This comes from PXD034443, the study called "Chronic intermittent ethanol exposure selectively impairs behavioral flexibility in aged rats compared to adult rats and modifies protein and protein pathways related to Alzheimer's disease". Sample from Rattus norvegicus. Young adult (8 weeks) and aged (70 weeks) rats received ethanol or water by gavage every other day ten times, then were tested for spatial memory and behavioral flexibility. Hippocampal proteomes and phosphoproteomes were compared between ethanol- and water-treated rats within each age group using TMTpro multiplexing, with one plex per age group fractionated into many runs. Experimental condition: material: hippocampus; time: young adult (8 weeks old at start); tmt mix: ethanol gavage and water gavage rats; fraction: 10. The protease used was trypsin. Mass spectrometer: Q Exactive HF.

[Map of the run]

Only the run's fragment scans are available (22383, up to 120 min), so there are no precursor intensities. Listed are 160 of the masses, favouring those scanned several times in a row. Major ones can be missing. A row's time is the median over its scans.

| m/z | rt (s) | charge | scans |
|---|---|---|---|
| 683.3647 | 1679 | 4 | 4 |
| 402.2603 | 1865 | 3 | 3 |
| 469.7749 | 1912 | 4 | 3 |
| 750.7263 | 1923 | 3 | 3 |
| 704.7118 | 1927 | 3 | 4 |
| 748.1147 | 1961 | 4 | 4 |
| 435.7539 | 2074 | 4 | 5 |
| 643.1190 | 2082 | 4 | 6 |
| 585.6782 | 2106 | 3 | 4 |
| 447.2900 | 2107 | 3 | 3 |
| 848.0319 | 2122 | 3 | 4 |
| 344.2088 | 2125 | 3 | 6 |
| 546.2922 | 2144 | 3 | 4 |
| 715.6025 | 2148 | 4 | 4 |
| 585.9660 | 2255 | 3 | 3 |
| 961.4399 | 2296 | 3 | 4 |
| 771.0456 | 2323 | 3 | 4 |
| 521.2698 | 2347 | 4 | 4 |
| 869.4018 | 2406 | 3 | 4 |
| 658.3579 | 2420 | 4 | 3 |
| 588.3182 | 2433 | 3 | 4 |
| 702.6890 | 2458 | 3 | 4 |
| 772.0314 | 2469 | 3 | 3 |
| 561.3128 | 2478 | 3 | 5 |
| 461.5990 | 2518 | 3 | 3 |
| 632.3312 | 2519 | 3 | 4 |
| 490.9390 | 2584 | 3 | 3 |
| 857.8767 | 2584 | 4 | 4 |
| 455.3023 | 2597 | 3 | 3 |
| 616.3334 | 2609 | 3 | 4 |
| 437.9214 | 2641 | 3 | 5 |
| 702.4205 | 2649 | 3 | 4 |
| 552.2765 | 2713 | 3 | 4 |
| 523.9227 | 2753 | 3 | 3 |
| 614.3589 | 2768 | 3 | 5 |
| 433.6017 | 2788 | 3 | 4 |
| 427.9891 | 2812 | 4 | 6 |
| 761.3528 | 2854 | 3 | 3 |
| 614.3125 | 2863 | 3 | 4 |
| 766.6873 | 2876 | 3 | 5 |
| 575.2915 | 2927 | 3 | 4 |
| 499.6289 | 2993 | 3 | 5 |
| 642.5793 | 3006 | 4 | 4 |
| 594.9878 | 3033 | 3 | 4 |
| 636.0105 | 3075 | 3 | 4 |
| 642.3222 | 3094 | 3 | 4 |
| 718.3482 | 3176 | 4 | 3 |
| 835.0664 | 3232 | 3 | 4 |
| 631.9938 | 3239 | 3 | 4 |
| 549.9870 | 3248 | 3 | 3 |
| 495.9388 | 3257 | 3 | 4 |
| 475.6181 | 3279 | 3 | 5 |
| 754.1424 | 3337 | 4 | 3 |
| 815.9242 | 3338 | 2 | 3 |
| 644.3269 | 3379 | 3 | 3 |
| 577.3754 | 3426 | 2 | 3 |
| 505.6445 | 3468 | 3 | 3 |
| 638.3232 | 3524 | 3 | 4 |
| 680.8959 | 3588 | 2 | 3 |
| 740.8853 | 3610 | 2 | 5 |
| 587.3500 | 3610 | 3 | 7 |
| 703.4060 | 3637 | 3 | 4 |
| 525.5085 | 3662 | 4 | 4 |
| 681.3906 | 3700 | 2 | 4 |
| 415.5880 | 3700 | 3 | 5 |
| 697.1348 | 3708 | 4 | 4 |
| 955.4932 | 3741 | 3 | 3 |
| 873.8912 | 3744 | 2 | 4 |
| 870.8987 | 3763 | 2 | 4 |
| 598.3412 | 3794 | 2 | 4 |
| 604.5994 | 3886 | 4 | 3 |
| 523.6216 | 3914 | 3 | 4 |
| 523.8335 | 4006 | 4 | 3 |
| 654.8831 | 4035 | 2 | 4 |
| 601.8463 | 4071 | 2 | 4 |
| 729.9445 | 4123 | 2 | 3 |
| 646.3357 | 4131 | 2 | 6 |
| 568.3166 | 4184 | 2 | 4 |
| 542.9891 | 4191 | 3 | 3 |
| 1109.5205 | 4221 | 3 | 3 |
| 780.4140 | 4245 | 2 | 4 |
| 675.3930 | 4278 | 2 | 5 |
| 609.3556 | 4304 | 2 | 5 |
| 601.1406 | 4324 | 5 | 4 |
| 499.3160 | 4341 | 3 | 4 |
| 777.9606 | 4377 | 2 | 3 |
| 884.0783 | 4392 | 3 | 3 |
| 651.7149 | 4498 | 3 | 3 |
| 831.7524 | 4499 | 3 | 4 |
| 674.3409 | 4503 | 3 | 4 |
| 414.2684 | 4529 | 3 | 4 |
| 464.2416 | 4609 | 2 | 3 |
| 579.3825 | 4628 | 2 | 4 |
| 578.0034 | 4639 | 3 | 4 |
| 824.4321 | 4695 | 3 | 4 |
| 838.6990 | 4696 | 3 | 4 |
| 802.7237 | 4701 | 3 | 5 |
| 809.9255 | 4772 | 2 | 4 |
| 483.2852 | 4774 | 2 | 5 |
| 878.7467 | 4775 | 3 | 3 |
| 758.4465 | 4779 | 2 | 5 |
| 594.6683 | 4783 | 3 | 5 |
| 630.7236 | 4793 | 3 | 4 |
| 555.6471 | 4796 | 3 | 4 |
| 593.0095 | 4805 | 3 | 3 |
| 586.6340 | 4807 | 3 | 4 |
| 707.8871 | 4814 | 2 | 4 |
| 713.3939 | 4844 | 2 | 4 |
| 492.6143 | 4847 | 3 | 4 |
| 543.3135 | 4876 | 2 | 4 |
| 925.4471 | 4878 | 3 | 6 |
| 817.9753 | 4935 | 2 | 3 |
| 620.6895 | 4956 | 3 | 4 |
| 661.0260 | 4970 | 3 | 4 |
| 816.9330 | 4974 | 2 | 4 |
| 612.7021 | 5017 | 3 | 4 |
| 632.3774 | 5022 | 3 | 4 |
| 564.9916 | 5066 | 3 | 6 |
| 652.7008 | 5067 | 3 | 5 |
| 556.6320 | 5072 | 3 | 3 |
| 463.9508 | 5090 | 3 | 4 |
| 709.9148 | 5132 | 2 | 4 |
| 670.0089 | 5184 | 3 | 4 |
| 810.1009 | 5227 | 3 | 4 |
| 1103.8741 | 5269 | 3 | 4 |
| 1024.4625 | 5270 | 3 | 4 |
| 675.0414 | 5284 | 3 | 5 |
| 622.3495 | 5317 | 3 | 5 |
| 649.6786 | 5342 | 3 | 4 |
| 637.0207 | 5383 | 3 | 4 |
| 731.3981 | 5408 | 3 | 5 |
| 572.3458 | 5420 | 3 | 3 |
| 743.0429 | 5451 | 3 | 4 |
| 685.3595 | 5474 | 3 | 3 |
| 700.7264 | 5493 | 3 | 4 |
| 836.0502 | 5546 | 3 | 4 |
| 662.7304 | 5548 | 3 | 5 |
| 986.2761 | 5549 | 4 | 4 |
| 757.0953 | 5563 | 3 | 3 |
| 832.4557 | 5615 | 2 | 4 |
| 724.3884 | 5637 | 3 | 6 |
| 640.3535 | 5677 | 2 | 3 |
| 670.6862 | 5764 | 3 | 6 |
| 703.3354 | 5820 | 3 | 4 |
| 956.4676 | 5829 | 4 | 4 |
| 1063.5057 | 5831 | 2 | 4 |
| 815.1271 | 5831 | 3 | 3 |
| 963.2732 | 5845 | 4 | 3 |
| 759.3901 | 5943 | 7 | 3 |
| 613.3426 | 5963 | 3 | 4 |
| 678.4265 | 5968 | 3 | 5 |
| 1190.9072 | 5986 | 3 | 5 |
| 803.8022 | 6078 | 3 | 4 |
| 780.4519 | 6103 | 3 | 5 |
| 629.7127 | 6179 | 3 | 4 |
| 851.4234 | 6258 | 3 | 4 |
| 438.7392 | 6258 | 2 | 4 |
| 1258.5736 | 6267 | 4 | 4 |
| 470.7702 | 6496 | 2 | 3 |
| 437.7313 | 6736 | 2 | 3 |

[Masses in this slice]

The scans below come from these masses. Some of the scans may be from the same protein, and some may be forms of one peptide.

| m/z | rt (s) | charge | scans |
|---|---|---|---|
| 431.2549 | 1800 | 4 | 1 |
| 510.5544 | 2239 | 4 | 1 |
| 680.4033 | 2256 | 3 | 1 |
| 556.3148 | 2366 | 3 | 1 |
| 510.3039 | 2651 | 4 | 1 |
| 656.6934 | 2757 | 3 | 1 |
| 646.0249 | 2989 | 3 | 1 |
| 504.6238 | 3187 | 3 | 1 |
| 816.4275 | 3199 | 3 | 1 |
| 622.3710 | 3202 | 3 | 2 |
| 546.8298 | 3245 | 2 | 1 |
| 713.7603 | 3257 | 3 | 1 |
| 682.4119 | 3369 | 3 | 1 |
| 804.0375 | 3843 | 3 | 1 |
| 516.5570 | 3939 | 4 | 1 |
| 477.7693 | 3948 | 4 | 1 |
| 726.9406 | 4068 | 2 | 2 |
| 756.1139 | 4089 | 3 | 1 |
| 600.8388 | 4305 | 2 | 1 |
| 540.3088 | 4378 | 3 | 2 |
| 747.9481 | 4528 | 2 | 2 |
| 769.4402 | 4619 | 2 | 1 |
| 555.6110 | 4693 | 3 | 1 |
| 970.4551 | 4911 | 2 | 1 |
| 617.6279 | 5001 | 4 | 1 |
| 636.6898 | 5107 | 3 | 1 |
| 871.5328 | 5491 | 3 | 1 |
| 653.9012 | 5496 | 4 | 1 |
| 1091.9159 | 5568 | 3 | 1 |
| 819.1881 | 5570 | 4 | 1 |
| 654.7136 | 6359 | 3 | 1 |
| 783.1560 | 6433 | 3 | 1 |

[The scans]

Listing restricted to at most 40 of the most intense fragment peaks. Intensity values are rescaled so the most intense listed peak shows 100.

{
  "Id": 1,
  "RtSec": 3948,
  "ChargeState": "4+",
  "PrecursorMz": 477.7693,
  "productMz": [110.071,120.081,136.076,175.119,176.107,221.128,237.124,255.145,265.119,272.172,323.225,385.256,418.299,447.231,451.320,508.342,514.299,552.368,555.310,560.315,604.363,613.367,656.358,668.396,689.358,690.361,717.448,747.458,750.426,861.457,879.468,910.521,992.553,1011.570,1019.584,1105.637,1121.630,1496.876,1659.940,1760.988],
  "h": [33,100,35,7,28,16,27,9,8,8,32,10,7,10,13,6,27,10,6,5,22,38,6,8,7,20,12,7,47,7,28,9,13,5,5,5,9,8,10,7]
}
ID: (+304.21)-FTYSLLEHVELPR
Confidence: almost certain
Peak assignments: 110.071: H immonium; 120.081: F immonium; 136.076: Y immonium; 175.119: y(1); 237.124: int. TY-CO; 255.145: y(2)-NH3; 265.119: int. TY; 272.172: y(2); 385.256: y(3); 514.299: y(4); 613.367: y(5); 750.426: y(6); 861.457: y(7)-H2O; 879.468: y(7); 992.553: y(8); 1105.637: y(9)

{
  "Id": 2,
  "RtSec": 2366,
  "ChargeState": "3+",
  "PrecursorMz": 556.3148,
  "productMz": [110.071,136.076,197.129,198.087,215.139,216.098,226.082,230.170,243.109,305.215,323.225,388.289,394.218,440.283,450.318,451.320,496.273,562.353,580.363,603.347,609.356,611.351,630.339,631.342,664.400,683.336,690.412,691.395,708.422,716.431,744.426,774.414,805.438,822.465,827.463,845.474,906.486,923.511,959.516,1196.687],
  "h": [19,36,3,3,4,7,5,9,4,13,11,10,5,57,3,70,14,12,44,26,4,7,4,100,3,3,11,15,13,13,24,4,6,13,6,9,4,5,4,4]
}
ID: (+304.21)-YYLTNQEK(+304.21)
Confidence: almost certain
Peak assignments: 136.076: Y immonium; 197.129: int. LT-H2O; 198.087: int. TN-H2O; 215.139: int. LT; 216.098: int. TN; 243.109: int. NQ; 305.215: tag ion; 440.283: a(1); 451.320: y(1); 562.353: y(2)-H2O; 580.363: y(2); 603.347: a(2); 631.342: b(2); 690.412: y(3)-H2O; 691.395: y(3)-NH3; 708.422: y(3); 716.431: a(3); 744.426: b(3); 805.438: y(4)-NH3; 822.465: y(4); 827.463: b(4)-H2O; 845.474: b(4); 906.486: y(5)-NH3; 923.511: y(5); 959.516: b(5)

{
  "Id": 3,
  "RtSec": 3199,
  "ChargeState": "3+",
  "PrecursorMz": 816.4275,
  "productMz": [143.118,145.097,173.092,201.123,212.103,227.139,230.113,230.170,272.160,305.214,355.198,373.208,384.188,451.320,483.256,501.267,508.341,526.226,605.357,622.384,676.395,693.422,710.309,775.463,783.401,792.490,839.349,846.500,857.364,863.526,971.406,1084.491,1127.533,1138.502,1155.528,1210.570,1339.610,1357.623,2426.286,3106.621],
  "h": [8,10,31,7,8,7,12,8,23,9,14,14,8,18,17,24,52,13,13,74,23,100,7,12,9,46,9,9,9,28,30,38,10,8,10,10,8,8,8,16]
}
ID: TAVTQPNAGADTTENLAVANGK(+304.21)
Confidence: almost certain
Peak assignments: 145.097: a(2); 173.092: b(2); 201.123: int. VT; 212.103: int. PN; 230.113: int. TQ; 272.160: b(3); 305.214: tag ion; 355.198: b(4)-H2O; 373.208: b(4); 451.320: y(1); 483.256: b(5)-H2O; 501.267: b(5); 508.341: y(2); 526.226: int. PNAGAD; 605.357: y(3)-NH3; 622.384: y(3); 676.395: y(4)-NH3; 693.422: y(4); 775.463: y(5)-NH3; 783.401: b(8); 792.490: y(5); 846.500: y(6)-NH3; 863.526: y(6); 1127.533: b(12); 1210.570: b(13)-H2O; 1339.610: b(14)-H2O; 1357.623: b(14)

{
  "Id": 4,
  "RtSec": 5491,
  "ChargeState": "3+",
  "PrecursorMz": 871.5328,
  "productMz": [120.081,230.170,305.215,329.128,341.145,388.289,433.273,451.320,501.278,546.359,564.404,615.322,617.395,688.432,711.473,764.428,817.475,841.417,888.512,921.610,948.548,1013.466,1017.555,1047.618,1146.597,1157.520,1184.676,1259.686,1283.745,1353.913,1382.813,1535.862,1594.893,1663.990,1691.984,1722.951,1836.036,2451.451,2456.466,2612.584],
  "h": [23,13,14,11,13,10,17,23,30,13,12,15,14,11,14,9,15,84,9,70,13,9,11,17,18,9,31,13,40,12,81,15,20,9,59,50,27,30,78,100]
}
ID: (+304.21)-QLAAEAEELK(+304.21)PLFLK(+304.21)
Confidence: almost certain
Peak assignments: 120.081: F immonium; 305.215: tag ion; 433.273: b(1); 451.320: y(1); 546.359: b(2); 564.404: y(2); 617.395: b(3); 688.432: b(4); 711.473: y(3); 817.475: b(5); 888.512: b(6); 921.610: y(5); 1017.555: b(7); 1146.597: b(8); 1259.686: b(9); 1353.913: y(6); 1663.990: a(10); 1691.984: b(10); 2612.584: p

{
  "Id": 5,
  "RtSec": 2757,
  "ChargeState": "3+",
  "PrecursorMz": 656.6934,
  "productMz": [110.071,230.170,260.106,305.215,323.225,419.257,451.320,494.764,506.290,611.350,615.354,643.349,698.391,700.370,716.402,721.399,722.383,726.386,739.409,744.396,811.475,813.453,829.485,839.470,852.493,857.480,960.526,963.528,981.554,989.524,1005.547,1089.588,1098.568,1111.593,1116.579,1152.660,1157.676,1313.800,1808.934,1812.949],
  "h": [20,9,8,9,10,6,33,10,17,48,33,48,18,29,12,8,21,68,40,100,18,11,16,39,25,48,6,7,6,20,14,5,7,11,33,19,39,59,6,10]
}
ID: (+304.21)-NSHTIMQIQC(+57.02)K(+304.21)
Confidence: almost certain
Peak assignments: 110.071: H immonium; 260.106: int. MQ; 305.215: tag ion; 419.257: b(1); 451.320: y(1); 494.764: b(6)²⁺; 506.290: b(2); 611.350: y(2); 615.354: a(3); 643.349: b(3); 716.402: a(4); 721.399: y(3)-H2O; 722.383: y(3)-NH3; 726.386: b(4)-H2O; 739.409: y(3); 744.396: b(4); 829.485: a(5); 839.470: b(5)-H2O; 852.493: y(4); 857.480: b(5); 963.528: y(5)-NH3; 1098.568: b(7)-H2O; 1111.593: y(6); 1116.579: b(7)

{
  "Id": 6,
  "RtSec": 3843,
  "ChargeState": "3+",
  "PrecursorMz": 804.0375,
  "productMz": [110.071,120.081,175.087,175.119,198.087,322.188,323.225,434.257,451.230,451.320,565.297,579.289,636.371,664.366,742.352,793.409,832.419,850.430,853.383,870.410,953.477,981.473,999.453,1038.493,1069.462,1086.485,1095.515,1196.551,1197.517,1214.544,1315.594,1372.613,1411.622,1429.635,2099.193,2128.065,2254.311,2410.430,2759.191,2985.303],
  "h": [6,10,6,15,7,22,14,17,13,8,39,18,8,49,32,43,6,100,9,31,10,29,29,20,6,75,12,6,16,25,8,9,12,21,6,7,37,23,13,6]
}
ID: (+304.21)-EMVEGMGGTQSEQYQEFR
Confidence: almost certain
Peak assignments: 120.081: F immonium; 175.119: y(1); 322.188: y(2); 434.257: b(1); 451.230: y(3); 565.297: b(2); 579.289: y(4); 636.371: a(3); 664.366: b(3); 742.352: y(5); 793.409: b(4); 832.419: b(5)-H2O; 850.430: b(5); 853.383: y(6)-NH3; 870.410: y(6); 953.477: a(6); 981.473: b(6); 999.453: y(7); 1038.493: b(7); 1069.462: y(8)-NH3; 1086.485: y(8); 1095.515: b(8); 1196.551: b(9); 1197.517: y(9)-NH3; 1214.544: y(9); 1315.594: y(10); 1372.613: y(11); 1411.622: y(12)-H2O; 1429.635: y(12)

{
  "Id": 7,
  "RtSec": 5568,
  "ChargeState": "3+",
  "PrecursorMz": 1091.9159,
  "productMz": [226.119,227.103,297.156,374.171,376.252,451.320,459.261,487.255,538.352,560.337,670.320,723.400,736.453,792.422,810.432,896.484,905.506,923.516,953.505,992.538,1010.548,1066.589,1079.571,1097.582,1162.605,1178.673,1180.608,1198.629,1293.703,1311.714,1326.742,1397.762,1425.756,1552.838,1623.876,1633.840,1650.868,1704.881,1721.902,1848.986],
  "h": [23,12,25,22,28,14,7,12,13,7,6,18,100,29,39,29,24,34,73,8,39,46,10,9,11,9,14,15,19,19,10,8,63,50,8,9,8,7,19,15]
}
ID: (+304.21)-APSYSISSTLNPQAPEFILGC(+57.02)PTSK(+304.21)
Confidence: almost certain
Peak assignments: 226.119: int. PQ; 227.103: int. PE; 297.156: int. PQA; 374.171: int. PEF; 376.252: b(1); 451.320: y(1); 487.255: int. PEFI; 538.352: y(2); 560.337: b(3); 670.320: int. PQAPEF; 723.400: b(4); 736.453: y(4); 792.422: b(5)-H2O; 810.432: b(5); 896.484: y(5); 905.506: b(6)-H2O; 923.516: b(6); 953.505: y(6); 992.538: b(7)-H2O; 1010.548: b(7); 1066.589: y(7); 1079.571: b(8)-H2O; 1097.582: b(8); 1180.608: b(9)-H2O; 1198.629: b(9); 1293.703: b(10)-H2O; 1311.714: b(10); 1326.742: y(9); 1397.762: a(11); 1425.756: b(11); 1552.838: y(11); 1623.876: y(12); 1633.840: b(13)-NH3; 1650.868: b(13); 1704.881: b(14)-NH3; 1721.902: b(14); 1848.986: y(14)

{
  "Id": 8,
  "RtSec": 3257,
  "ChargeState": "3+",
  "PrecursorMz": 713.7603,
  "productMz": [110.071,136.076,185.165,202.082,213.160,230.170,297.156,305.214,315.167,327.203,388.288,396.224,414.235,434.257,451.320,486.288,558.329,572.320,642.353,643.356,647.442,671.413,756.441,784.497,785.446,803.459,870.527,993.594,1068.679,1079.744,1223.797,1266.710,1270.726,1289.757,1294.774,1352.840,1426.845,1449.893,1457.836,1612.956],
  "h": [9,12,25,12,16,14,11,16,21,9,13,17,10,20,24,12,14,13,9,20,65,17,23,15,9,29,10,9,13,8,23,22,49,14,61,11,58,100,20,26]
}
ID: LVNSLYPEGSK(+304.21)PVK(+304.21)
Confidence: almost certain
Peak assignments: 136.076: Y immonium; 185.165: a(2); 213.160: b(2); 297.156: int. NSL-H2O; 305.214: tag ion; 315.167: int. NSL; 327.203: b(3); 396.224: b(4)-H2O; 414.235: b(4); 451.320: y(1); 647.442: y(3); 803.459: int. PEGSK(+304.21); 1079.744: y(4); 1223.797: y(6); 1352.840: y(7); 1449.893: y(8); 1612.956: y(9)

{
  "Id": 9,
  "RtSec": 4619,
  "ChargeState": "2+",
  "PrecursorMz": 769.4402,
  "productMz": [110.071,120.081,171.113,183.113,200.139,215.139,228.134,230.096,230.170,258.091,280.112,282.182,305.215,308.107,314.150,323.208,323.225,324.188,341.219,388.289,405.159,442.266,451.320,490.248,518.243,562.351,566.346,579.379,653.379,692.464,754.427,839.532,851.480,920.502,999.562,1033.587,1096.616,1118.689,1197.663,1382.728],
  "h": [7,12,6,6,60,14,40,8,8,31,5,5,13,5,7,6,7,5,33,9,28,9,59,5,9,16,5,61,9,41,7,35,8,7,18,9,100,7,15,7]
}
ID: NLLTPC(+57.02)FIQK(+304.21)
Confidence: almost certain
Peak assignments: 120.081: F immonium; 200.139: a(2); 215.139: int. LT; 228.134: b(2); 230.096: int. PC(+57.02)-CO; 258.091: int. PC(+57.02); 280.112: int. C(+57.02)F-CO; 305.215: tag ion; 308.107: int. C(+57.02)F; 323.208: b(3)-H2O; 324.188: b(3)-NH3; 341.219: b(3); 405.159: int. PC(+57.02)F; 442.266: b(4); 451.320: y(1); 518.243: int. PC(+57.02)FI; 562.351: y(2)-NH3; 579.379: y(2); 692.464: y(3); 839.532: y(4); 999.562: y(5); 1096.616: y(6); 1197.663: y(7)

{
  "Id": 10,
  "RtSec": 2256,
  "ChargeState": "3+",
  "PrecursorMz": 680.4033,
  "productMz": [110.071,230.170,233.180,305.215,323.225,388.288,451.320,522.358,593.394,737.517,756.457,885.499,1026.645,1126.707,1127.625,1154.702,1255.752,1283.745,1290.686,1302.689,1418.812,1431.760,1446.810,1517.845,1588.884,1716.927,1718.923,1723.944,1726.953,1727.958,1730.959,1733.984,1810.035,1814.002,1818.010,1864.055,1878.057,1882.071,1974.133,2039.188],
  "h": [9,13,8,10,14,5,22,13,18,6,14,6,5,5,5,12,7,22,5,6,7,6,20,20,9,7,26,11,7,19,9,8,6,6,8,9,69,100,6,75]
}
ID: (+304.21)-K(+304.21)TSTQEYAAK(+304.21)
Confidence: almost certain
Peak assignments: 305.215: tag ion; 451.320: y(1); 522.358: y(2); 593.394: y(3); 737.517: b(1); 756.457: y(4); 885.499: y(5); 1026.645: b(4); 1126.707: a(5); 1154.702: b(5); 1255.752: a(6); 1283.745: b(6); 1302.689: y(9); 1418.812: a(7); 1446.810: b(7); 1517.845: b(8); 1588.884: b(9); 2039.188: p

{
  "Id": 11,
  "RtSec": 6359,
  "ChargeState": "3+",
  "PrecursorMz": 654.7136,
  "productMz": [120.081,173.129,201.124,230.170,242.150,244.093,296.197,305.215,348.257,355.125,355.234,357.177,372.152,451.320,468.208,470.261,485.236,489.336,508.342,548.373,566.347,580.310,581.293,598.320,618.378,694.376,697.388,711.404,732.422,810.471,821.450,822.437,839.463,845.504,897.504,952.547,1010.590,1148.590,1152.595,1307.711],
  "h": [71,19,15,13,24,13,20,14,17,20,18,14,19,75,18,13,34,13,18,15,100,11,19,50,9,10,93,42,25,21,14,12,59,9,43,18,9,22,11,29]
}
ID: QDQLILQIISLMDK(+304.21)
Confidence: almost certain
Peak assignments: 173.129: int. IS-CO; 201.124: int. IS; 242.150: int. QL; 244.093: b(2); 305.215: tag ion; 355.125: b(3)-NH3; 355.234: int. QLI; 357.177: int. DQL; 372.152: b(3); 451.320: y(1); 468.208: b(4)-NH3; 470.261: int. DQLI; 485.236: b(4); 566.347: y(2); 580.310: b(5)-H2O; 581.293: b(5)-NH3; 598.320: b(5); 694.376: b(6)-NH3; 697.388: y(3); 711.404: b(6); 810.471: y(4); 821.450: b(7)-H2O; 822.437: b(7)-NH3; 839.463: b(7); 897.504: y(5); 952.547: b(8); 1010.590: y(6)

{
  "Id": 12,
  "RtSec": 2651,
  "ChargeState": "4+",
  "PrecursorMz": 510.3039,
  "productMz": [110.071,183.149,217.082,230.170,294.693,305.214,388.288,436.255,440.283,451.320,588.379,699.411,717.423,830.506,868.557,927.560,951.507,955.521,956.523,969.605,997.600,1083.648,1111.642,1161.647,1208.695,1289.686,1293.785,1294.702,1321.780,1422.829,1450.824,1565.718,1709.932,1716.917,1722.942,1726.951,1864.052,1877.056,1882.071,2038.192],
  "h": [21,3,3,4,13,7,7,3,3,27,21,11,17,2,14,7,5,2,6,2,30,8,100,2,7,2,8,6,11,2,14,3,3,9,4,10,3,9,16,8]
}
ID: (+304.21)-MK(+304.21)ENPLEHK(+304.21)
Confidence: almost certain
Peak assignments: 110.071: H immonium; 294.693: y(2)²⁺; 305.214: tag ion; 436.255: b(1); 451.320: y(1); 588.379: y(2); 699.411: y(3)-H2O; 717.423: y(3); 830.506: y(4); 868.557: b(2); 927.560: y(5); 969.605: a(3); 997.600: b(3); 1083.648: a(4); 1111.642: b(4); 1208.695: b(5); 1293.785: a(6); 1321.780: b(6); 1422.829: a(7); 1450.824: b(7); 2038.192: p

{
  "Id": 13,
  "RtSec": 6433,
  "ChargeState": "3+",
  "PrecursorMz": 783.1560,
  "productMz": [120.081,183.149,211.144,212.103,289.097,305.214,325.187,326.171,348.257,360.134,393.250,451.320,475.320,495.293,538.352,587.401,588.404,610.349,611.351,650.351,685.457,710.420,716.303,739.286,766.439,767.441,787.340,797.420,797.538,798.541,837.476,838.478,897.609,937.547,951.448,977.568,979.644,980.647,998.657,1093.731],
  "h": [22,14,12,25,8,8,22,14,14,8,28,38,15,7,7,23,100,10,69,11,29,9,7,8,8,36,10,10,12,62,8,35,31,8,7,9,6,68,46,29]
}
ID: (+304.21)-LLSLMDPLLPLSVLSK(+304.21)
Confidence: about even
Peak assignments: 305.214: tag ion; 451.320: y(1); 538.352: y(2); 977.568: b(6)

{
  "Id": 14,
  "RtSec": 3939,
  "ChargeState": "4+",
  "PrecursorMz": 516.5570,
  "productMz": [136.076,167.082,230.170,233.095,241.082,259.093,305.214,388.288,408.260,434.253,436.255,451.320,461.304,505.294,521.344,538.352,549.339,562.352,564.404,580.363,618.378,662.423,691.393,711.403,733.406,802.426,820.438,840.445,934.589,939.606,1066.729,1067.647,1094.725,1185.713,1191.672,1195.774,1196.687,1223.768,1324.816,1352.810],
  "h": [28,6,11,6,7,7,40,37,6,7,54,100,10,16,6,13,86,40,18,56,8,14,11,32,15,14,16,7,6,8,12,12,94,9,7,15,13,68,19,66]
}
ID: (+304.21)-MILK(+304.21)EEMEK(+304.21)
Confidence: almost certain
Peak assignments: 241.082: int. EE-H2O; 259.093: int. EE; 305.214: tag ion; 408.260: a(1); 436.255: b(1); 451.320: y(1); 521.344: a(2); 549.339: b(2); 562.352: y(2)-H2O; 580.363: y(2); 662.423: b(3); 691.393: int. K(+304.21)EE; 711.403: y(3); 840.445: y(4); 1066.729: a(4); 1094.725: b(4); 1195.774: a(5); 1223.768: b(5); 1324.816: a(6); 1352.810: b(6)

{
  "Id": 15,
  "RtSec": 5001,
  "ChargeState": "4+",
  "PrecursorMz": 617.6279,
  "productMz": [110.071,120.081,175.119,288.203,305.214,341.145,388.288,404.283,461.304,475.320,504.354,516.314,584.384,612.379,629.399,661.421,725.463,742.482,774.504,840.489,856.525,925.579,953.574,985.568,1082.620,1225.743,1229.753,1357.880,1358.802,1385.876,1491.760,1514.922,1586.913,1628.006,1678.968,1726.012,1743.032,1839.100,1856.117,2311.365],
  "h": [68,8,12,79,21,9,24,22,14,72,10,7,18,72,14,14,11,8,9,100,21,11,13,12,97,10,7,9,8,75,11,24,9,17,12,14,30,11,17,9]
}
ID: (+304.21)-VAHLDIK(+304.21)PENLLIDLR
Confidence: almost certain
Peak assignments: 110.071: H immonium; 175.119: y(1); 288.203: y(2); 305.214: tag ion; 341.145: int. PEN; 404.283: b(1); 475.320: b(2); 516.314: y(4); 584.384: a(3); 612.379: b(3); 629.399: y(5); 661.421: int. DIK(+304.21); 725.463: b(4); 742.482: y(6); 774.504: int. LDIK(+304.21); 840.489: b(5); 856.525: y(7); 925.579: a(6); 953.574: b(6); 985.568: y(8); 1082.620: y(9); 1357.880: a(7); 1385.876: b(7); 1514.922: y(10); 1628.006: y(11); 1726.012: b(10); 1743.032: y(12); 1839.100: b(11); 1856.117: y(13)

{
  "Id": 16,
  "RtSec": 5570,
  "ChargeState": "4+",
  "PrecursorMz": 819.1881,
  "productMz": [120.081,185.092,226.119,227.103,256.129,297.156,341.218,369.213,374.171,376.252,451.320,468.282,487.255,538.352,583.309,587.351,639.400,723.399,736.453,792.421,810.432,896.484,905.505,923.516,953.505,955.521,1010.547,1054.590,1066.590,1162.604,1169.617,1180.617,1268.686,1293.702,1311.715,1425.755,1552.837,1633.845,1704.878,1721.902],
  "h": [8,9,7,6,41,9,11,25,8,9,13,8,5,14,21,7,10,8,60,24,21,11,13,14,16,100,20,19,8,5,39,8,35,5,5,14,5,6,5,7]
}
The same neutral mass as scan 7, in a different charge state and at about the same time. Shared peaks include that scan's b(14), y(1), y(2), y(4), y(5), y(6), y(7) and y(11).
ID: (+304.21)-APSYSISSTLNPQAPEFILGC(+57.02)PTSK(+304.21)
Confidence: almost certain
Peak assignments: 120.081: F immonium; 185.092: int. PS; 226.119: int. PQ; 227.103: int. PE; 297.156: int. PQA; 374.171: int. PEF; 376.252: b(1); 451.320: y(1); 487.255: int. PEFI; 538.352: y(2); 639.400: y(3); 723.399: b(4); 736.453: y(4); 792.421: b(5)-H2O; 810.432: b(5); 896.484: y(5); 905.505: b(6)-H2O; 923.516: b(6); 953.505: y(6); 1010.547: b(7); 1066.590: y(7); 1180.617: b(9)-H2O; 1293.702: b(10)-H2O; 1311.715: b(10); 1425.755: b(11); 1552.837: y(11); 1633.845: b(13)-NH3; 1704.878: b(14)-NH3; 1721.902: b(14)

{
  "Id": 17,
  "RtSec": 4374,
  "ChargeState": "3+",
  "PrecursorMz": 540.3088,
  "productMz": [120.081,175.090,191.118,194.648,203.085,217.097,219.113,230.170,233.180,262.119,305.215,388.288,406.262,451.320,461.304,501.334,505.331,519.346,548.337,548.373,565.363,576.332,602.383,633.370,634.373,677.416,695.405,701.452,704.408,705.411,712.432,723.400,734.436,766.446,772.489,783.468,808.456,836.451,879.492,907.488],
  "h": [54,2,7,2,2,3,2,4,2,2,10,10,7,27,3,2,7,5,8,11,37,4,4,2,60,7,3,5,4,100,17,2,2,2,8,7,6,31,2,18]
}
ID: (+304.21)-TLDAMAFNK(+304.21)
Confidence: almost certain
Peak assignments: 120.081: F immonium; 175.090: int. AM-CO; 191.118: int. AF-CO; 203.085: int. AM; 219.113: int. AF; 262.119: int. FN; 305.215: tag ion; 406.262: b(1); 451.320: y(1); 501.334: b(2)-H2O; 519.346: b(2); 548.337: y(2)-NH3; 565.363: y(2); 634.373: b(3); 677.416: a(4); 695.405: y(3)-NH3; 705.411: b(4); 712.432: y(3); 766.446: y(4)-NH3; 783.468: y(4); 808.456: a(5); 836.451: b(5); 879.492: a(6); 907.488: b(6)

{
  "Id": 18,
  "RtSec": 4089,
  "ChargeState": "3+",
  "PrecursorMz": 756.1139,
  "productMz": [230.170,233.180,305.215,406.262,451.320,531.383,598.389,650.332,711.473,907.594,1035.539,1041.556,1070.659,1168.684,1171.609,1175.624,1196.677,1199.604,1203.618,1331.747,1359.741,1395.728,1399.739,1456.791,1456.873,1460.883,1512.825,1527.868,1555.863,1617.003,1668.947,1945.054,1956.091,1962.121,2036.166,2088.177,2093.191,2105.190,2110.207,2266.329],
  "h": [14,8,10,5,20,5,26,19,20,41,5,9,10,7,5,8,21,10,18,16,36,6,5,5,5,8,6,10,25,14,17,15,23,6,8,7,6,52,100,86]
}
ID: (+304.21)-TEDGGK(+304.21)YPVIFK(+304.21)
Confidence: almost certain
Peak assignments: 305.215: tag ion; 406.262: b(1); 451.320: y(1); 598.389: y(2); 650.332: b(3); 711.473: y(3); 907.594: y(5); 1070.659: y(6); 1168.684: a(6); 1196.677: b(6); 1331.747: a(7); 1359.741: b(7); 1456.791: b(8); 1527.868: a(9); 1555.863: b(9); 1617.003: y(9); 1668.947: b(10); 2266.329: p

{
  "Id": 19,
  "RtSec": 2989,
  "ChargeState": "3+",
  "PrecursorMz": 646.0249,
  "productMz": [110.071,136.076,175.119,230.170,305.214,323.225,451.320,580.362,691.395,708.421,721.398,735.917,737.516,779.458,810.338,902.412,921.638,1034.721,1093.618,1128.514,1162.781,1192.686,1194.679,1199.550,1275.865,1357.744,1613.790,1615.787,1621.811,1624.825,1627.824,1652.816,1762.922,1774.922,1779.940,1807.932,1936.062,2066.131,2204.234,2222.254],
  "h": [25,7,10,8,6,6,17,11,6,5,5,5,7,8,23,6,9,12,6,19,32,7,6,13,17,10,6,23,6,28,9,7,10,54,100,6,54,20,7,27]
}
ID: (+304.21)-K(+304.21)APEC(+57.02)YLYQR
Confidence: highly likely
Peak assignments: 136.076: Y immonium; 175.119: y(1); 305.214: tag ion; 735.917: b(7)²⁺; 737.516: b(1); 902.412: y(6); 1128.514: y(8); 1194.679: b(5); 1199.550: y(9); 1357.744: b(6); 1936.062: p

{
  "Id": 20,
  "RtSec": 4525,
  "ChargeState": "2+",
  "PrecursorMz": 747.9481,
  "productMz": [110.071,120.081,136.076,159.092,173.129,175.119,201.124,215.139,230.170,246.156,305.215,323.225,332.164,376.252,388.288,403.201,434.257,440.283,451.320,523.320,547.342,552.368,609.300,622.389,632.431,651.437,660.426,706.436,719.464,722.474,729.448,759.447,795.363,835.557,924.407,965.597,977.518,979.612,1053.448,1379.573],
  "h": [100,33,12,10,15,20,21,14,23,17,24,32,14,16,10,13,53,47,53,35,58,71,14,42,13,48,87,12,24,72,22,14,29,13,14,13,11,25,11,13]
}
ID: TVMALGSLAVTK(+304.21)
Confidence: almost certain
Peak assignments: 173.129: a(2); 201.124: b(2); 305.215: tag ion; 332.164: b(3); 403.201: b(4); 451.320: y(1); 552.368: y(2); 651.437: y(3); 722.474: y(4); 835.557: y(5); 979.612: y(7)

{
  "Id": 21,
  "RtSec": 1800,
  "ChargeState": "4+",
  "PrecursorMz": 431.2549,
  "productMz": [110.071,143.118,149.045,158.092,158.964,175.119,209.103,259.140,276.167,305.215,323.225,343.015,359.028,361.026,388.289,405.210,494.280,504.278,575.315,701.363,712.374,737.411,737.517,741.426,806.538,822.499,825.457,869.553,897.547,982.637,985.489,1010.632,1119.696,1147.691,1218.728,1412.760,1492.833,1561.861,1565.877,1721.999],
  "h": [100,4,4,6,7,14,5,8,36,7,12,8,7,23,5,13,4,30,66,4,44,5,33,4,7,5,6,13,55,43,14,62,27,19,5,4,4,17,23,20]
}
ID: (+304.21)-K(+304.21)C(+57.02)IHAVETR
Confidence: almost certain
Peak assignments: 110.071: H immonium; 158.092: y(1)-NH3; 175.119: y(1); 209.103: int. HA; 259.140: y(2)-NH3; 276.167: y(2); 305.215: tag ion; 405.210: y(3); 504.278: y(4); 575.315: y(5); 712.374: y(6); 737.517: b(1); 825.457: y(7); 869.553: a(2); 897.547: b(2); 982.637: a(3); 985.489: y(8); 1010.632: b(3); 1119.696: a(4); 1147.691: b(4); 1218.728: b(5); 1721.999: p

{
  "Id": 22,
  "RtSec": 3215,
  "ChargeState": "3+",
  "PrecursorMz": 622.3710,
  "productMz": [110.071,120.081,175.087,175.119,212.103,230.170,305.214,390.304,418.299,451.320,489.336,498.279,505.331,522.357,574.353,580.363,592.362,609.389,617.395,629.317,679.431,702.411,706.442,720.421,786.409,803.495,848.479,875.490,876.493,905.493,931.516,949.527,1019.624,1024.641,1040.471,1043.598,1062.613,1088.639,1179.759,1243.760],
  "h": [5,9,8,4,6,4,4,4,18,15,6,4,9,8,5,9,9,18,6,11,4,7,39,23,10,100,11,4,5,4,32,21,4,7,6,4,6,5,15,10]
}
ID: (+304.21)-ISSQQTIPPSAK(+304.21)
Confidence: almost certain
Peak assignments: 305.214: tag ion; 390.304: a(1); 418.299: b(1); 451.320: y(1); 505.331: b(2); 522.357: y(2); 574.353: b(3)-H2O; 592.362: b(3); 609.389: y(3); 702.411: b(4)-H2O; 706.442: y(4); 720.421: b(4); 803.495: y(5); 848.479: b(5); 931.516: b(6)-H2O; 949.527: b(6); 1062.613: b(7)

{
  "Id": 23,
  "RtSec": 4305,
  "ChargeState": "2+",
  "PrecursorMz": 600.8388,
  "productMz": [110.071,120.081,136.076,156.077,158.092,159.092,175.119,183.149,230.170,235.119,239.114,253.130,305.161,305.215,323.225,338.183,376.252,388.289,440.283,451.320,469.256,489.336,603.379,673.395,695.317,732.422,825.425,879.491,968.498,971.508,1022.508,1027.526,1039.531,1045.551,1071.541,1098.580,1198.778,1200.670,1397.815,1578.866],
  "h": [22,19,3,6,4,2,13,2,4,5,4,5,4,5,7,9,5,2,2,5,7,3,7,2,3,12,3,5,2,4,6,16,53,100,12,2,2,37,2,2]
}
ID: (+304.21)-AINEFFR
Confidence: almost certain
Peak assignments: 120.081: F immonium; 158.092: y(1)-NH3; 175.119: y(1); 305.161: y(2)-NH3; 305.215: tag ion; 376.252: b(1); 469.256: y(3); 489.336: b(2); 603.379: b(3); 695.317: y(5)-NH3; 732.422: b(4); 825.425: y(6); 879.491: b(5); 1200.670: p

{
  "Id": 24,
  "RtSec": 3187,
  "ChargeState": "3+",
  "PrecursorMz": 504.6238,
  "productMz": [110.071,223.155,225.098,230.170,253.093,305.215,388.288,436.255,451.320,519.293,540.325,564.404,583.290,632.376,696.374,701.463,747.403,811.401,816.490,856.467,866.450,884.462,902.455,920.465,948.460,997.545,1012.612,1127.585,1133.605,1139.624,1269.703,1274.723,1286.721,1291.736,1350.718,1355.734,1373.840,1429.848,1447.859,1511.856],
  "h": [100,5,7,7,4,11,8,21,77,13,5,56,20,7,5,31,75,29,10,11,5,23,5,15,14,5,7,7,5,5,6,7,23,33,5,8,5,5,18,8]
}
ID: (+304.21)-MM(+15.99)LDHLK(+304.21)
Confidence: almost certain
Peak assignments: 110.071: H immonium; 225.098: int. DH-CO; 253.093: int. DH; 305.215: tag ion; 436.255: b(1); 451.320: y(1); 519.293: b(2)-CH4SO; 564.404: y(2); 583.290: b(2); 632.376: b(3)-CH4SO; 696.374: b(3); 701.463: y(3); 747.403: b(4)-CH4SO; 811.401: b(4); 816.490: y(4); 884.462: b(5)-CH4SO; 920.465: a(5); 948.460: b(5); 997.545: b(6)-CH4SO; 1012.612: y(6)-CH4SO; 1511.856: p

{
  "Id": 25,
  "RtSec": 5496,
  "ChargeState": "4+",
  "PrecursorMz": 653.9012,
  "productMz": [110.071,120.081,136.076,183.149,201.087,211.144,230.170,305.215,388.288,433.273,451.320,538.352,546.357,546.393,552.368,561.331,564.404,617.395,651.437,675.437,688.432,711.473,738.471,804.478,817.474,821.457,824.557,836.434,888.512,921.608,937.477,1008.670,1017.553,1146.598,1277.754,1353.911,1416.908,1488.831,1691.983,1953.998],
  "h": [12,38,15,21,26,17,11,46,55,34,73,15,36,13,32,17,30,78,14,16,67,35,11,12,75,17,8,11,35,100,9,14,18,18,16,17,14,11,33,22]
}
The same neutral mass as scan 4, in a different charge state and at about the same time. The peaks in common include scan 4's b(7), b(8), b(10), y(1), y(2), y(3), y(5) and y(6).
ID: (+304.21)-QLAAEAEELK(+304.21)PLFLK(+304.21)
Confidence: almost certain
Peak assignments: 120.081: F immonium; 183.149: int. PL-CO; 201.087: int. AE; 211.144: int. PL; 305.215: tag ion; 433.273: b(1); 451.320: y(1); 546.357: b(2); 546.393: y(2)-H2O; 564.404: y(2); 617.395: b(3); 675.437: int. ELK(+304.21); 688.432: b(4); 711.473: y(3); 804.478: int. EELK(+304.21); 817.474: b(5); 824.557: y(4); 888.512: b(6); 921.608: y(5); 1017.553: b(7); 1146.598: b(8); 1353.911: y(6); 1691.983: b(10)

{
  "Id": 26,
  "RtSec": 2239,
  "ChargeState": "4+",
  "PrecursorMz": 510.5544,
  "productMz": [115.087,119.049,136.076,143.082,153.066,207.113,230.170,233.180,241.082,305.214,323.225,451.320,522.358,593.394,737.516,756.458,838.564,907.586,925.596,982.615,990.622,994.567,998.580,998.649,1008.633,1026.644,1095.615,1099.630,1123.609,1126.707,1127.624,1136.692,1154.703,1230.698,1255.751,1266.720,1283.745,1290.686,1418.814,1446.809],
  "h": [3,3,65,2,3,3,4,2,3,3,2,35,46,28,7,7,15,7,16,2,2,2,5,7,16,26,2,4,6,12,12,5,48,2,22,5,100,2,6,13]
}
Same neutral mass as scan 10, in a different charge state and at about the same time. Recurring here: that scan's b(4), b(5), b(6), b(7), y(1), y(2), y(3) and y(4).
ID: (+304.21)-K(+304.21)TSTQEYAAK(+304.21)
Confidence: almost certain
Peak assignments: 115.087: int. AA-CO; 136.076: Y immonium; 143.082: int. AA; 305.214: tag ion; 451.320: y(1); 522.358: y(2); 593.394: y(3); 737.516: b(1); 756.458: y(4); 838.564: b(2); 907.586: b(3)-H2O; 925.596: b(3); 998.649: a(4); 1008.633: b(4)-H2O; 1026.644: b(4); 1126.707: a(5); 1136.692: b(5)-H2O; 1154.703: b(5); 1255.751: a(6); 1266.720: b(6)-NH3; 1283.745: b(6); 1418.814: a(7); 1446.809: b(7)

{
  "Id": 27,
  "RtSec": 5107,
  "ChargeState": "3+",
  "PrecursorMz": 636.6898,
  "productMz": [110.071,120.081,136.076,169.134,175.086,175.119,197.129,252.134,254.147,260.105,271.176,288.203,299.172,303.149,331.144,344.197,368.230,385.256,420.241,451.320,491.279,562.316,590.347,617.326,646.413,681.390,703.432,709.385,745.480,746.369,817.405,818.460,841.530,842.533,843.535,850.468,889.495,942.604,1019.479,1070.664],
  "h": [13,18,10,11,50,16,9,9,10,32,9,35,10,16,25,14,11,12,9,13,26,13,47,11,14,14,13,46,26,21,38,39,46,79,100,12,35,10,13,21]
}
ID: none found

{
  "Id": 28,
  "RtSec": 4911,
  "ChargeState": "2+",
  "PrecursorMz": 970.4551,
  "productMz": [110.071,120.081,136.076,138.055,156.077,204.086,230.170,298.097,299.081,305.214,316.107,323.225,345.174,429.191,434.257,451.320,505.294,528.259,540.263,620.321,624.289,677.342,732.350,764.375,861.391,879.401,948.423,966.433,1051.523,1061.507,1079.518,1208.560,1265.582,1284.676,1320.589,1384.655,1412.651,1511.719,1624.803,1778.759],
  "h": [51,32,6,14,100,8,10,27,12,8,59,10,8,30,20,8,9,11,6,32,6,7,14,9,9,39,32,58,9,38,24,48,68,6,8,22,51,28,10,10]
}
ID: (+304.21)-EADGSDSLEGFVLC(+57.02)H
Confidence: almost certain
Peak assignments: 110.071: H immonium; 120.081: F immonium; 156.077: y(1); 298.097: y(2)-H2O; 305.214: tag ion; 316.107: y(2); 429.191: y(3); 434.257: b(1); 505.294: b(2); 528.259: y(4); 620.321: b(3); 677.342: b(4); 732.350: y(6); 764.375: b(5); 861.391: y(7); 879.401: b(6); 948.423: b(7)-H2O; 966.433: b(7); 1051.523: a(8); 1061.507: y(9); 1079.518: b(8); 1208.560: b(9); 1265.582: b(10); 1320.589: y(12); 1384.655: a(11); 1412.651: b(11); 1511.719: b(12); 1624.803: b(13)

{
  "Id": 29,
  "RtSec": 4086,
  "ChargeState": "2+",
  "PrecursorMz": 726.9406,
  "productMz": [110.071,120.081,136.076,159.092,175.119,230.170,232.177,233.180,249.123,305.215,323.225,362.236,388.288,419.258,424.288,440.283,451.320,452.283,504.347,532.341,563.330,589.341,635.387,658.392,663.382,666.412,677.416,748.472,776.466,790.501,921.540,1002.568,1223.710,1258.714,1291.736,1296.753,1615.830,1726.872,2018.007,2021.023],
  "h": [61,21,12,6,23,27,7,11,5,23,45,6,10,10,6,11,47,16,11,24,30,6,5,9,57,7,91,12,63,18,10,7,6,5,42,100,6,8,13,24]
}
ID: (+304.21)-GGIMLPEK(+304.21)
Confidence: almost certain
Peak assignments: 305.215: tag ion; 362.236: b(1); 419.258: b(2); 451.320: y(1); 504.347: a(3); 532.341: b(3); 635.387: a(4); 663.382: b(4); 677.416: y(3); 748.472: a(5); 776.466: b(5); 790.501: y(4); 921.540: y(5); 1002.568: b(7)

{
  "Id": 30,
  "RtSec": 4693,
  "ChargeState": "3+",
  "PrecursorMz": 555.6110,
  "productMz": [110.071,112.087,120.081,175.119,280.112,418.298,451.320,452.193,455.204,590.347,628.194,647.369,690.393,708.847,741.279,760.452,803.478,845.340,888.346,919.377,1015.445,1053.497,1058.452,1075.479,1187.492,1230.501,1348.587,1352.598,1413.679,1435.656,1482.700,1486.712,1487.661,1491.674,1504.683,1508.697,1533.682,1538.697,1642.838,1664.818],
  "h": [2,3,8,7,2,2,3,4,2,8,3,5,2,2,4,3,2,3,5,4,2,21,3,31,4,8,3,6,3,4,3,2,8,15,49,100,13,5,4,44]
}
ID: none found

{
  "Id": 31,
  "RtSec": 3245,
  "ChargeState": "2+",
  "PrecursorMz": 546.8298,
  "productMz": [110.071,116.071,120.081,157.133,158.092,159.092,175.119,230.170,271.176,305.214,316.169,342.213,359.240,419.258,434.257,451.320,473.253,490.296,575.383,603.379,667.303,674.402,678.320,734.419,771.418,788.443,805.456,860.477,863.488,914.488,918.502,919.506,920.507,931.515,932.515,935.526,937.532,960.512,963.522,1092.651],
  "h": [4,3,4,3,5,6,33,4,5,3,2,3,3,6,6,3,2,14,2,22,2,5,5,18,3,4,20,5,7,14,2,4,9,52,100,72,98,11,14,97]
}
ID: (+304.21)-NAIMAIR
Confidence: highly likely
Other possibilities: (+304.21)-NALMAIR - less likely
The I/L forms fit the peaks equally well.
Peak assignments (top candidate): 158.092: y(1)-NH3; 175.119: y(1); 271.176: y(2)-NH3; 305.214: tag ion; 316.169: int. AIM; 342.213: y(3)-NH3; 359.240: y(3); 419.258: b(1); 473.253: y(4)-NH3; 490.296: b(2); 575.383: a(3); 603.379: b(3); 674.402: y(6); 734.419: b(4); 805.456: b(5); 1092.651: p

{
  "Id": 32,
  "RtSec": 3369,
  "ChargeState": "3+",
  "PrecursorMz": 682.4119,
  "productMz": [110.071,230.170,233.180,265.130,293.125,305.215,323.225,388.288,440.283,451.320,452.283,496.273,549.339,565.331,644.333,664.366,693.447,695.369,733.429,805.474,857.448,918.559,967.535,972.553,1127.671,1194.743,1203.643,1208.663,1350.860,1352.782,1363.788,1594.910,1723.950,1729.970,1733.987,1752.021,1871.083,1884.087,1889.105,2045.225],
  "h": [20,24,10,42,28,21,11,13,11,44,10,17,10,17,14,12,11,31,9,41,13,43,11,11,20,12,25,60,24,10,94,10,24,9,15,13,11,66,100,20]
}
ID: (+304.21)-FQDK(+304.21)PQLEK(+304.21)
Confidence: almost certain
Peak assignments: 305.215: tag ion; 451.320: y(1); 452.283: b(1); 693.447: y(3); 695.369: b(3); 918.559: y(5); 1127.671: b(4); 1350.860: y(6); 1352.782: b(6); 1594.910: b(8); 2045.225: p

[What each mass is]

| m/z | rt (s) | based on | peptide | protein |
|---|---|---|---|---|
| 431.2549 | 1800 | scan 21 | (+304.21)-K(+304.21)C(+57.02)IHAVETR | Arhgap26 |
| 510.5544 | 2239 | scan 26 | (+304.21)-K(+304.21)TSTQEYAAK(+304.21) | Camk2g |
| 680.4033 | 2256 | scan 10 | (+304.21)-K(+304.21)TSTQEYAAK(+304.21) | Camk2g |
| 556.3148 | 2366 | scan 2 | (+304.21)-YYLTNQEK(+304.21) | Pik3c3 |
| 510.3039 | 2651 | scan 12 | (+304.21)-MK(+304.21)ENPLEHK(+304.21) | Arhgap26 |
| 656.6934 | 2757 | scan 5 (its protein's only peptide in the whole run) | (+304.21)-NSHTIMQIQC(+57.02)K(+304.21) | Pik3ca (rests on one peptide) |
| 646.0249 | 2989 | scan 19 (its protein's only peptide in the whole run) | (+304.21)-K(+304.21)APEC(+57.02)YLYQR | Cnnm2 (rests on one peptide) |
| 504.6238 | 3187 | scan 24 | (+304.21)-MM(+15.99)LDHLK(+304.21) | Idh3g |
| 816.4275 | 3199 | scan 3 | TAVTQPNAGADTTENLAVANGK(+304.21) | Usp10 |
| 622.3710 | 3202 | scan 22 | (+304.21)-ISSQQTIPPSAK(+304.21) | Idh3g |
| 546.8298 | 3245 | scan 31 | (+304.21)-NAIMAIR | Idh3g (or a close relative) |
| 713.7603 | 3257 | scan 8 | LVNSLYPEGSK(+304.21)PVK(+304.21) | Tagln |
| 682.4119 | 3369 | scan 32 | (+304.21)-FQDK(+304.21)PQLEK(+304.21) | Hexb |
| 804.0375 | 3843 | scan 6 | (+304.21)-EMVEGMGGTQSEQYQEFR | Pik3c3 |
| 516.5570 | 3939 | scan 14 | (+304.21)-MILK(+304.21)EEMEK(+304.21) | Dmtn |
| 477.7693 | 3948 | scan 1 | (+304.21)-FTYSLLEHVELPR | Dmtn |
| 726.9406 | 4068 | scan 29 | (+304.21)-GGIMLPEK(+304.21) | Hspe1 |
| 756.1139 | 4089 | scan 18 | (+304.21)-TEDGGK(+304.21)YPVIFK(+304.21) | Pik3c3 |
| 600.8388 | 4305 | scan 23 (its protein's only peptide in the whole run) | (+304.21)-AINEFFR | Mfap3l (or a close relative) (rests on one peptide) |
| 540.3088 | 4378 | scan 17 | (+304.21)-TLDAMAFNK(+304.21) | Hexb |
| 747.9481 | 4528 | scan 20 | TVMALGSLAVTK(+304.21) | Tagln |
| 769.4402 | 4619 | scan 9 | NLLTPC(+57.02)FIQK(+304.21) | Hexb |
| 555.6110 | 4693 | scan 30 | unknown | - |
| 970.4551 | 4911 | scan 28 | (+304.21)-EADGSDSLEGFVLC(+57.02)H | Tubg1 |
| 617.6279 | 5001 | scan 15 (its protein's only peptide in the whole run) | (+304.21)-VAHLDIK(+304.21)PENLLIDLR | Kalrn (rests on one peptide) |
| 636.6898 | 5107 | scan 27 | unknown | - |
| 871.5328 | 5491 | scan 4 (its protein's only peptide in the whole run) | (+304.21)-QLAAEAEELK(+304.21)PLFLK(+304.21) | Soat1 (rests on one peptide) |
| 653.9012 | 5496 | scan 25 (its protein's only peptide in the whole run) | (+304.21)-QLAAEAEELK(+304.21)PLFLK(+304.21) | Soat1 (rests on one peptide) |
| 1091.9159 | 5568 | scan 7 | (+304.21)-APSYSISSTLNPQAPEFILGC(+57.02)PTSK(+304.21) | Usp10 |
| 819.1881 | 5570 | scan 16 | (+304.21)-APSYSISSTLNPQAPEFILGC(+57.02)PTSK(+304.21) | Usp10 |
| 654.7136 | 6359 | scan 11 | QDQLILQIISLMDK(+304.21) | Pik3c3 |
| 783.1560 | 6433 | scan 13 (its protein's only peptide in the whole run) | (+304.21)-LLSLMDPLLPLSVLSK(+304.21) (uncertain) | Lipe, if the peptide is right (rests on one peptide) |

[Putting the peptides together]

- Scans 1 and 14: 2 peptides of Dematin actin binding protein (Dmtn, A0A8I6AT61). These scans cover residues 68-80 and 251-259 of its 405 residues.
- Scans 2, 6, 11 and 18: 4 peptides of Phosphatidylinositol 3-kinase catalytic subunit type 3 (Pik3c3, O88763). These scans cover residues 321-328, 625-636, 643-656 and 782-799 of its 887 residues.
- Scans 3, 7 and 16: 2 peptides of Ubiquitin carboxyl-terminal hydrolase 10 (Usp10, Q3KR59). These scans cover residues 73-97 and 261-282 of its 794 residues.
- Scans 8 and 20: 2 peptides of Transgelin (Tagln, P31232). These scans cover residues 65-78 and 129-140 of its 201 residues.
- Scans 9, 17 and 32: 3 peptides of Beta-hexosaminidase subunit beta (Hexb, Q6AXR4). These scans cover residues 96-104, 200-208 and 282-291 of its 537 residues.
- Scans 12 and 21: 2 peptides of Rho GTPase-activating protein 26 (Arhgap26, A0A8I6APL5). These scans cover residues 253-261 and 395-403 of its 814 residues.
- Scans 22, 24 and 31: 3 peptides of Isocitrate dehydrogenase [NAD] subunit gamma 1, mitochondrial (Idh3g, P41565). These scans cover residues 39-50, 102-108 and 334-340 of its 393 residues. 1 of the peptides could also come from a close relative.